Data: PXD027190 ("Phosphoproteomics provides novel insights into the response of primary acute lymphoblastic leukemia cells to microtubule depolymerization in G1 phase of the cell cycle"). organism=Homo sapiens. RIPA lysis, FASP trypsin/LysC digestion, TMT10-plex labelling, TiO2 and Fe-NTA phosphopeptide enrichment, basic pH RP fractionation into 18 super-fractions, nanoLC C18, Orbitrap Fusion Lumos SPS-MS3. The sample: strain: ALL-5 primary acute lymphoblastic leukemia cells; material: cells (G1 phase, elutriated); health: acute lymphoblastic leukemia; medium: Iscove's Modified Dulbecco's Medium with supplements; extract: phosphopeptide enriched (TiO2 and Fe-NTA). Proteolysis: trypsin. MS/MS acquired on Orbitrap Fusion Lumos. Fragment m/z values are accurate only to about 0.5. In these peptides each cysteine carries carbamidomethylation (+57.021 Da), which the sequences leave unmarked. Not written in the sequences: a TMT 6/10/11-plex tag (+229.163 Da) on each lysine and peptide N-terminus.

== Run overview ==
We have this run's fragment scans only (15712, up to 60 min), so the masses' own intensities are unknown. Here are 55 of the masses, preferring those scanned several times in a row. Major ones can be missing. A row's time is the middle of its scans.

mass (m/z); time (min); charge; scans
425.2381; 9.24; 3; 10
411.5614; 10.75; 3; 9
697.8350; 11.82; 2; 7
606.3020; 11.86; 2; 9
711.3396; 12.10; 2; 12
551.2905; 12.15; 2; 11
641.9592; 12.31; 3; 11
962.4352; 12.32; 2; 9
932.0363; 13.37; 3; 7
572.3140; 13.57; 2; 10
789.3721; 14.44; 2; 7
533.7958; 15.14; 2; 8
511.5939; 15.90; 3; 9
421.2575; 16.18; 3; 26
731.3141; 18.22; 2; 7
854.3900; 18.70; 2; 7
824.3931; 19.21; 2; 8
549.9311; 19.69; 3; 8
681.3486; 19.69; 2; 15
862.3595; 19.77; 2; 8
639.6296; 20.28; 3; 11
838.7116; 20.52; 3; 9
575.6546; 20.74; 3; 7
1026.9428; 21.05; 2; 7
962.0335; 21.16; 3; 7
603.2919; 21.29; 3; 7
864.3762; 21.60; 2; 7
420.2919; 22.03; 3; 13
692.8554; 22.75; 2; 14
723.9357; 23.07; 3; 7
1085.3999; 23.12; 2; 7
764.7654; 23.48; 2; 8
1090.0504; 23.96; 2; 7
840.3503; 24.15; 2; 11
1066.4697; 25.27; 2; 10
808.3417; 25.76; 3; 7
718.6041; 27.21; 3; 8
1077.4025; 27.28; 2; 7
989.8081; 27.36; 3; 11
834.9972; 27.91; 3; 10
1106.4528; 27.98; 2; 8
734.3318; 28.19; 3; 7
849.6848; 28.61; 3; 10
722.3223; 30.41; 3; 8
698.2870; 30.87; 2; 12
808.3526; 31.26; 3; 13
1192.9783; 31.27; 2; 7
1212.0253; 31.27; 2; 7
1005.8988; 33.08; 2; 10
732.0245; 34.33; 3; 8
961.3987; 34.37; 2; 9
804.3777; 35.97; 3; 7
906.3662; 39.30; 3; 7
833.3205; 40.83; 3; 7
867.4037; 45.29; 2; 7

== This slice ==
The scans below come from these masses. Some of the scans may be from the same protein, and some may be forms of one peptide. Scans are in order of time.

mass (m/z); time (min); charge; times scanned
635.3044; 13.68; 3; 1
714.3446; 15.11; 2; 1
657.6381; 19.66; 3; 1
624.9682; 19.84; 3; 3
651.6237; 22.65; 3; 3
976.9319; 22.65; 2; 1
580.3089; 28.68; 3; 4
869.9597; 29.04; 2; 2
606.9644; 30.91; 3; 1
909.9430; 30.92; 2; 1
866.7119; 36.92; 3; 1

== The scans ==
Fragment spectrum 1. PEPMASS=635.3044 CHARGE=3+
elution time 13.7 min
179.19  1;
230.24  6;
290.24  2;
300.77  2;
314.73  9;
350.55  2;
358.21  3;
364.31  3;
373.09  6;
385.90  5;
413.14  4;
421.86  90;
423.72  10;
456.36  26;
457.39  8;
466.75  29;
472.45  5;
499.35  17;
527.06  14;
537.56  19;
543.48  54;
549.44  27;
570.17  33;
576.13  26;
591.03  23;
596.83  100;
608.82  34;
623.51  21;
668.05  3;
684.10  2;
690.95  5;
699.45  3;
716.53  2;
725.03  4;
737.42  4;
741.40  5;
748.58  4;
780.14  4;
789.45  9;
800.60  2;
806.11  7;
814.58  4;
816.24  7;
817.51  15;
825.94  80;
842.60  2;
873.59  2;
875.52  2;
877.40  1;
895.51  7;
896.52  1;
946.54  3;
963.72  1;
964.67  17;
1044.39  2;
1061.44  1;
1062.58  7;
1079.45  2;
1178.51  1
Peptide call: QNRVDS(ph)KETEC (prob. 98%)
Ions assigned: y5 at 895.51; y6 +S(ph) at 1062.58; b1 +Q at 358.21; b3(2+) +NR at 314.73; b4(2+) +V at 364.31; b5 +D at 842.60; b5(2+) at 421.86; b8(2+) +S(ph)KE at 748.58; b8(3+) at 499.35; b10(3+) +TE at 576.13; y7-98 at 1079.45; y8-98 at 1178.51; y9-98(2+) at 668.05; y10-98(2+) at 725.03; b7-98(3+) at 423.72; b8-98(3+) at 466.75; b9-18(3+) at 527.06; b10-98(2+) at 814.58; b10-98(3+) at 543.48; b6-98(2+) or b7(3+) at 456.36; y5 13C at 896.52

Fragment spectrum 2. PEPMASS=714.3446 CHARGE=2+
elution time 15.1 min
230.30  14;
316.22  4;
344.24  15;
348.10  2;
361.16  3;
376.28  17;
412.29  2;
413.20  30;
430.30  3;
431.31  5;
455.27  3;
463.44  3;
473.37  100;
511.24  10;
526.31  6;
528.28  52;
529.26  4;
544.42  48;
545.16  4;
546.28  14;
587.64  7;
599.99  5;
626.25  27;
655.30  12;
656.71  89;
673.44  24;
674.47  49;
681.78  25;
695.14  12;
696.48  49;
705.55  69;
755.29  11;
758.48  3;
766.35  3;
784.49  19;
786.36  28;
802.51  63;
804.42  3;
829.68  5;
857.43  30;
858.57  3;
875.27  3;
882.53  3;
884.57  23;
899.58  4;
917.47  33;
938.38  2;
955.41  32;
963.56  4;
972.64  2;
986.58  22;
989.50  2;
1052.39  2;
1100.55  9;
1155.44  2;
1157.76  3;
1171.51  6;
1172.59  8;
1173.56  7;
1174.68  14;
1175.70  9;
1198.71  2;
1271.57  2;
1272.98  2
Peptide call: NS(ph)DEEAPK (prob. 99%)
Ions assigned: y1 +K at 376.28; y2 +P at 473.37; y3 +A at 544.42; y4 +E at 673.44; y5 +E at 802.51; y6 +D at 917.47; b1 +N at 344.24; b2 +S(ph) at 511.24; b3 +D at 626.25; b4 +E at 755.29; b6 +EA at 955.41; b7 +P at 1052.39; y2-18 at 455.27; y3-18 at 526.31; y5-18 at 784.49; y6-18 at 899.58; y7-98 at 986.58; b2-98 at 413.20; b3-98 at 528.28; b5-98 at 786.36; b6-98 at 857.43; b6-17 at 938.38; a1 at 316.22; p-18(2+) at 705.55; b3-98 13C at 529.26; b6-98 13C at 858.57

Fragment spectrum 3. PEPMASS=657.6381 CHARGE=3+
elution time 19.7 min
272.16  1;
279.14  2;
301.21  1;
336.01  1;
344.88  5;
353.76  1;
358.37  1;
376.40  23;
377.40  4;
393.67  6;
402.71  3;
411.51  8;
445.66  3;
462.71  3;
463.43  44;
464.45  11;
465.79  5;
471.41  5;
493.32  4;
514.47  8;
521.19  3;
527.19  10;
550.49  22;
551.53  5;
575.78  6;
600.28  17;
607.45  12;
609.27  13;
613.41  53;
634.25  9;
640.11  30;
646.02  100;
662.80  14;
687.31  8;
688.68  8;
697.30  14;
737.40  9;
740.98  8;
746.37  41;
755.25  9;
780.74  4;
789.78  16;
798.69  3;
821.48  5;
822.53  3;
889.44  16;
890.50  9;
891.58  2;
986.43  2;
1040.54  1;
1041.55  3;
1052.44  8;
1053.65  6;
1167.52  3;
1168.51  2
Peptide call: QIESSDYDSS(ph)SSK (prob. 50%); or QIESSDYDS(ph)SSSK (prob. 45%)
Ions assigned (best match): y1 +K at 376.40; y2 +S at 463.43; y5(2+) +SS(ph)S at 402.71; b2 +QI at 471.41; b3 +E at 600.28; b4 +S at 687.31; b6 +SD at 889.44; b7 +Y at 1052.44; b7(2+) at 527.19; b8 +D at 1167.52; b11(2+) +SS(ph)S at 755.25; y6-98 at 821.48; y6-98(2+) at 411.51; b10-98(2+) at 662.80; y3 or y8-98(2+) at 550.49; y1 13C at 377.40; y2 13C at 464.45; y6-98 13C at 822.53; b6 13C at 890.50; b8 13C at 1168.51

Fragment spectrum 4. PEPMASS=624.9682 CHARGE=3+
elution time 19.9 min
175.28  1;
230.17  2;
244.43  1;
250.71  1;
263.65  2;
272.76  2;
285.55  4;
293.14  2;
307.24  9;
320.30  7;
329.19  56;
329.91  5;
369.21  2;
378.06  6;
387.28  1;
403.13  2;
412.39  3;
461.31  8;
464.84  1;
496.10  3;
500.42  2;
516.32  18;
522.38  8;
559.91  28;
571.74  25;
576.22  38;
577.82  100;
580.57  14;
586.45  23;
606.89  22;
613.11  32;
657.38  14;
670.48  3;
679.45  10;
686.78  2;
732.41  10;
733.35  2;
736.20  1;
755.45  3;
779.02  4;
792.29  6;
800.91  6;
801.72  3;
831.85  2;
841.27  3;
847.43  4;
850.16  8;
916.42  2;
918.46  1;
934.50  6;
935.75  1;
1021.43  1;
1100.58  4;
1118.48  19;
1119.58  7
Peptide call: RTTS(ph)PSSDTDLLDR (prob. 85%); or RT(ph)TSPSSDTDLLDR (prob. 10%); or RTT(ph)SPSSDTDLLDR (prob. 5%)
Ions assigned (best match): y3 +LDR at 403.13; y4 +L at 516.32; y6 +TD at 732.41; y7 +D at 847.43; y8 +S at 934.50; y9 +S at 1021.43; y10 +P at 1118.48; y10(2+) at 559.91; b4 at 755.45; b8(2+) at 571.74; b10(2+) +TD at 679.45; b12(2+) +LL at 792.29; b13(2+) +D at 850.16; y10-18 at 1100.58; b4-98 at 657.38; b4-98(2+) at 329.19; b8-98(2+) at 522.38; b9-18(2+) at 613.11; b10-18(2+) at 670.48; b13-98(2+) at 800.91; y6 13C at 733.35; y10 13C at 1119.58

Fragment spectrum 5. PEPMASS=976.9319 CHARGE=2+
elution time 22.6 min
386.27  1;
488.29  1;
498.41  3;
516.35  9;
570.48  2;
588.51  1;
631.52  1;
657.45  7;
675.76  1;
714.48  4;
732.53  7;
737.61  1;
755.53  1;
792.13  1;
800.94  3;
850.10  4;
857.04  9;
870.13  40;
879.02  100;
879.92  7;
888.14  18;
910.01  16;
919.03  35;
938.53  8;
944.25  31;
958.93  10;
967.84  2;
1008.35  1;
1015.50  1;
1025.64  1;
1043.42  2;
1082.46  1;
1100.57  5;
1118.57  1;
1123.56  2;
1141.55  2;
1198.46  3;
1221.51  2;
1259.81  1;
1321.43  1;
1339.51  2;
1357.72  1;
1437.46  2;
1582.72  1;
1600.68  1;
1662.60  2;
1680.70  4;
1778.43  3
Peptide call: RTTS(ph)PS(ph)SDTDLLDR (prob. 45%); or RTTS(ph)PSS(ph)DTDLLDR (prob. 35%)
Ions assigned (best match): y4 at 516.35; y6 +TD at 732.53; y10 at 1198.46; b8 at 1221.51; b10 +TD at 1437.46; y4-18 at 498.41; y6-18 at 714.48; y10-98 at 1100.57; b4-98 at 657.45; b7-98 at 1008.35; b8-98 at 1123.56; b10-98 at 1339.51; b13-98 at 1680.70; p-18(2+) at 967.84

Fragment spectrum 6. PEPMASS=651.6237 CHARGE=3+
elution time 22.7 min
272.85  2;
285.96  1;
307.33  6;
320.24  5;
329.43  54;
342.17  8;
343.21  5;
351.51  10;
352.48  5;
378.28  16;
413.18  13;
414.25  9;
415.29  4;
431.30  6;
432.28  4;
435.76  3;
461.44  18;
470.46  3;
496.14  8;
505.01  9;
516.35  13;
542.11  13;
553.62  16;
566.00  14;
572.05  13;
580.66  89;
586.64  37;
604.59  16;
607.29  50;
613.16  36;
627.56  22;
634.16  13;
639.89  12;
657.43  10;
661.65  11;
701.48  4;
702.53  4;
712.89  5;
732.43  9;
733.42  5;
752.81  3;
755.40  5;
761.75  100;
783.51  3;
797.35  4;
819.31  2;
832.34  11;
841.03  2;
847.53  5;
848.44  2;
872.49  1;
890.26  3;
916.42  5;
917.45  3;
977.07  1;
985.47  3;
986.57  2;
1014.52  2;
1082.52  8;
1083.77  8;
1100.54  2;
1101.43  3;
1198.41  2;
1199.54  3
Relative to scan 4, this peptide measures about 79.97 Da heavier. Recurring here: that scan's b4, y4, y6 and y7. Shifted by that mass, divided by the ion's charge: that scan's b12(2+) to 832.34, y9 to 1101.43, y10 to 1198.41.
Peptide call: RTTS(ph)PS(ph)SDTDLLDR (prob. 75%); or RTTS(ph)PSS(ph)DTDLLDR (prob. 10%)
Ions assigned (best match): y4 at 516.35; y6 +TD at 732.43; y7 +D at 847.53; y9 +S(ph)S at 1101.43; y10 +P at 1198.41; b4 at 755.40; b7(2+) +PS(ph)S at 553.62; b9(2+) +DT at 661.65; b12(2+) +DLL at 832.34; y8-18 at 916.42; y10-98 at 1100.54; y11-98(2+) at 634.16; b4-98 at 657.43; b4-98(2+) at 329.43; b6-98(2+) at 461.44; b7-98(2+) at 505.01; b9-98(2+) at 613.16; b12-98(2+) at 783.51; b13-98(2+) at 841.03; y6 13C at 733.42; y7 13C at 848.44

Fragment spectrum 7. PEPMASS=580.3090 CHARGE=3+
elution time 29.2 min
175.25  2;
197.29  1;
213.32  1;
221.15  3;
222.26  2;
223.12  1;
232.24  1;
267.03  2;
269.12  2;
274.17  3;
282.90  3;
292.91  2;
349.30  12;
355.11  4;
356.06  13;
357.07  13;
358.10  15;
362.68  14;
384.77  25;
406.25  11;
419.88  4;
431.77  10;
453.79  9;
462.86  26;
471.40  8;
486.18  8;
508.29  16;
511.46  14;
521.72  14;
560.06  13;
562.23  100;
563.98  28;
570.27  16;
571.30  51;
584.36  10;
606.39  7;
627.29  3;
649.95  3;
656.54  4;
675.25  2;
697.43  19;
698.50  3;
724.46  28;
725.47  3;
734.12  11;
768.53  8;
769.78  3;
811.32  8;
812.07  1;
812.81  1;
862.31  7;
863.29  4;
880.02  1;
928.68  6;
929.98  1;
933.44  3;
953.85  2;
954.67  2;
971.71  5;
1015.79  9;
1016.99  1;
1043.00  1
Peptide call: QILIACSPVSS(ph)VR (prob. 85%); or QILIACSPVS(ph)SVR (prob. 15%)
Ions assigned (best match): y1 +R at 175.25; y2 +V at 274.17; y3(2+) +S(ph) at 221.15; y5 +VS at 627.29; y6(2+) +P at 362.68; y7 +S at 811.32; y7(2+) at 406.25; y8(2+) +C at 486.18; y9(2+) +A at 521.72; b1 +Q at 358.10; b2 +I at 471.40; b3 +L at 584.36; b4 +I at 697.43; b4(2+) at 349.30; b5 +A at 768.53; b5(2+) at 384.77; b6 +C at 928.68; b7 +S at 1015.79; b7(2+) at 508.29; b9(2+) +PV at 606.39; b10(2+) +S at 649.95; b12-98(2+) at 734.12; y6 or b11-18(2+) at 724.46; b4 13C at 698.50; b7 13C at 1016.99

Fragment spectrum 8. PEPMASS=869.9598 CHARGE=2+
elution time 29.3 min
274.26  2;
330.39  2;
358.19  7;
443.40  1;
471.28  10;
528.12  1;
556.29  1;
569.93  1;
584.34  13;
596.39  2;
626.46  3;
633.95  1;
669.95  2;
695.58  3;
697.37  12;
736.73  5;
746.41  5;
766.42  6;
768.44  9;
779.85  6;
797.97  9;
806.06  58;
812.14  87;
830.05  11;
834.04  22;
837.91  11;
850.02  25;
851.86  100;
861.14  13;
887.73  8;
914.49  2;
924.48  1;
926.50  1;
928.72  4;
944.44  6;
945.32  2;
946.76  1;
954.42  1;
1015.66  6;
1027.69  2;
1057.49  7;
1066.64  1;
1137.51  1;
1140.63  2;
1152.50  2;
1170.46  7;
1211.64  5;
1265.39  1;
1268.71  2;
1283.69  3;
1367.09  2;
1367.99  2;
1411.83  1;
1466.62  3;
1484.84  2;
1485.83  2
The same neutral mass as scan 7, at another charge and at about the same time. The peaks in common include scan 7's b1, b2, b3, b4, b5 and b7.
Peptide call: QILIACSPVSS(ph)VR (prob. 50%); or QILIACSPVS(ph)SVR (prob. 45%)
Ions assigned (best match): y4 at 528.12; y11 at 1268.71; b1 +Q at 358.19; b2 +I at 471.28; b3 +L at 584.34; b4 +I at 697.37; b5 +A at 768.44; b7 +CS at 1015.66; b9 +PV at 1211.64; y6-98 at 626.46; y9-98 at 944.44; y10-98 at 1057.49; y10-18 at 1137.51; y11-98 at 1170.46; y12-98 at 1283.69; p-18(2+) at 861.14; y9-98 13C at 945.32

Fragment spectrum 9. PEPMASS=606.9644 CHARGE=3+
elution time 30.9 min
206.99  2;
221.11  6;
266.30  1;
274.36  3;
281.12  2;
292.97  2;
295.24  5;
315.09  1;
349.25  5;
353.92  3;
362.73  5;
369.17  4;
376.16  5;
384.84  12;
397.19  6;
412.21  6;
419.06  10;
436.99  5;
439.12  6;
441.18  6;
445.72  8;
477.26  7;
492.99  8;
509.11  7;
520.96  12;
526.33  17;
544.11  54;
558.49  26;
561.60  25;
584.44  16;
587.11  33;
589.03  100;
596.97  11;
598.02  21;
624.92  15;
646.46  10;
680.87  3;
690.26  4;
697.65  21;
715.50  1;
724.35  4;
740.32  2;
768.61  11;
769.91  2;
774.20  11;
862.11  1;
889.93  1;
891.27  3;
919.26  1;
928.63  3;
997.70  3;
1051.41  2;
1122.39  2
Compared with scan 7, this peptide measures about 79.97 Da heavier. The peaks in common include that scan's b3, b4, b5, b5(2+), b6, y2, y3(2+) and y6(2+). Moved by the same mass, divided by the ion's charge: scan 7's b9(2+) to 646.46, y7 to 891.27, y8(2+) to 526.33, y9(2+) to 561.60.
Peptide call: QILIACS(ph)PVSS(ph)VR (prob. 55%); or QILIACS(ph)PVS(ph)SVR (prob. 45%)
Ions assigned (best match): y2 +VR at 274.36; y3 +S(ph) at 441.18; y3(2+) at 221.11; y6(2+) +PVS at 362.73; y7 +S(ph) at 891.27; y8 +C at 1051.41; y8(2+) at 526.33; y9 +A at 1122.39; y9(2+) at 561.60; b3 +QIL at 584.44; b4 +I at 697.65; b5 +A at 768.61; b5(2+) at 384.84; b6 +C at 928.63; b8(2+) +S(ph)P at 596.97; b9(2+) +V at 646.46; y7-98(2+) at 397.19; y8-98(2+) at 477.26; b7-98 at 997.70; b10-18(2+) at 680.87; b12-98(2+) at 774.20

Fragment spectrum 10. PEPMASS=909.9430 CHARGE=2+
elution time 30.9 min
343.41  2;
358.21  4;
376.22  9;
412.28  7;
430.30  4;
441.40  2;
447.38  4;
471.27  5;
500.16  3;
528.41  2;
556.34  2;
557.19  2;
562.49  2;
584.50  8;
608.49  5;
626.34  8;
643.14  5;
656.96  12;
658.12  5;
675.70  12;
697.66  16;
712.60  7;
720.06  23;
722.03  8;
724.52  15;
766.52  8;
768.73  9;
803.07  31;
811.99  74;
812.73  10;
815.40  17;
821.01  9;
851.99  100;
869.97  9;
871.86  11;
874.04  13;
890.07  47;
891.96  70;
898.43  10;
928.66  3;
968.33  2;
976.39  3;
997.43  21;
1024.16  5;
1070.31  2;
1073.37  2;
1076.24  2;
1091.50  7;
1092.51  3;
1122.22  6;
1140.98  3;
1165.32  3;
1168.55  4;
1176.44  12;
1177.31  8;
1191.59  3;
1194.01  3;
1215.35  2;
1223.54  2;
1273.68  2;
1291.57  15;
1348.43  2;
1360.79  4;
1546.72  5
Against scan 7, this peptide measures about 79.97 Da heavier. Recurring here: scan 7's b3, b4, b5 and b6.
Peptide call: QILIACS(ph)PVSS(ph)VR (prob. 70%); or QILIACS(ph)PVS(ph)SVR (prob. 30%)
Ions assigned (best match): y3 +S(ph)VR at 441.40; y4 +S at 528.41; y6 +PV at 724.52; b3 +QIL at 584.50; b4 +I at 697.66; b5 +A at 768.73; b6 +C at 928.66; y3-98 at 343.41; y4-98 at 430.30; b9-18 at 1273.68; b10-18 at 1360.79

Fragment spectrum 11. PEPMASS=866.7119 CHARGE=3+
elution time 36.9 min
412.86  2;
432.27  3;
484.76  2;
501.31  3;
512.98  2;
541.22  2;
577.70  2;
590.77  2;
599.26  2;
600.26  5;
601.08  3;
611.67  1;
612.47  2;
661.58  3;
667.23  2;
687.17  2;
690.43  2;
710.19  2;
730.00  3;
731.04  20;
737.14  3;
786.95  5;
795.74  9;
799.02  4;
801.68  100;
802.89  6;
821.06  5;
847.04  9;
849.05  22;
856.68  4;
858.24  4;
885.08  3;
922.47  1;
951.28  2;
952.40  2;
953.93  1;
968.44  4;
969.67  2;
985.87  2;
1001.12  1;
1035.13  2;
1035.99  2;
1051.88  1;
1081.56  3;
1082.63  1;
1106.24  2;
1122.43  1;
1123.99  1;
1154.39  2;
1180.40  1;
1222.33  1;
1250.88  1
Peptide call: ESYTEEIVS(ph)EAESHVS(ph)GISR (prob. 70%); or ESYTEEIVS(ph)EAESHVSGIS(ph)R (prob. 15%)
Ions assigned (best match): y4 at 432.27; y5 +S(ph) at 599.26; b6 at 968.44; b7 +I at 1081.56; y5-98 at 501.31; y6-98 at 600.26; y10-98(2+) at 512.98; b10-18(2+) at 730.00; b16-98(2+) at 1035.13; b7 13C at 1082.63

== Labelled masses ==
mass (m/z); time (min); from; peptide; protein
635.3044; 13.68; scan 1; QNRVDS(ph)KETEC; ADAM17
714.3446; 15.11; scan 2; NS(ph)DEEAPK; ING4
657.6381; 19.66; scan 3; QIESSDYDSS(ph)SSK (site uncertain); ING4
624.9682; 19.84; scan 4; RTTS(ph)PSSDTDLLDR (site uncertain); PHF12
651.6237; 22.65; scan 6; RTTS(ph)PS(ph)SDTDLLDR (site uncertain); PHF12
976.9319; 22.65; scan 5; RTTS(ph)PS(ph)SDTDLLDR (only a guess); PHF12, if the peptide is right
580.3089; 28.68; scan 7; QILIACSPVSS(ph)VR (site uncertain); DNTTIP2
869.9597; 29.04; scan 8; QILIACSPVSS(ph)VR (site uncertain); DNTTIP2
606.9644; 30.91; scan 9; QILIACS(ph)PVSS(ph)VR (site uncertain); DNTTIP2
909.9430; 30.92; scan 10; QILIACS(ph)PVSS(ph)VR (site uncertain); DNTTIP2
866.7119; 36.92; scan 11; ESYTEEIVS(ph)EAESHVS(ph)GISR (site uncertain); DNTTIP2

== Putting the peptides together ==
- Scans 2 and 3: 2 peptides of Inhibitor of growth protein 4 (ING4, Q9UNL4). These scans cover residues 115-127 and 149-156 of its 249 residues.
- Scans 7, 8, 9, 10 and 11: 2 peptides of Deoxynucleotidyltransferase terminal-interacting protein 2 (DNTTIP2, Q5QJE6). These scans cover residues 111-123 and 133-152 of its 756 residues.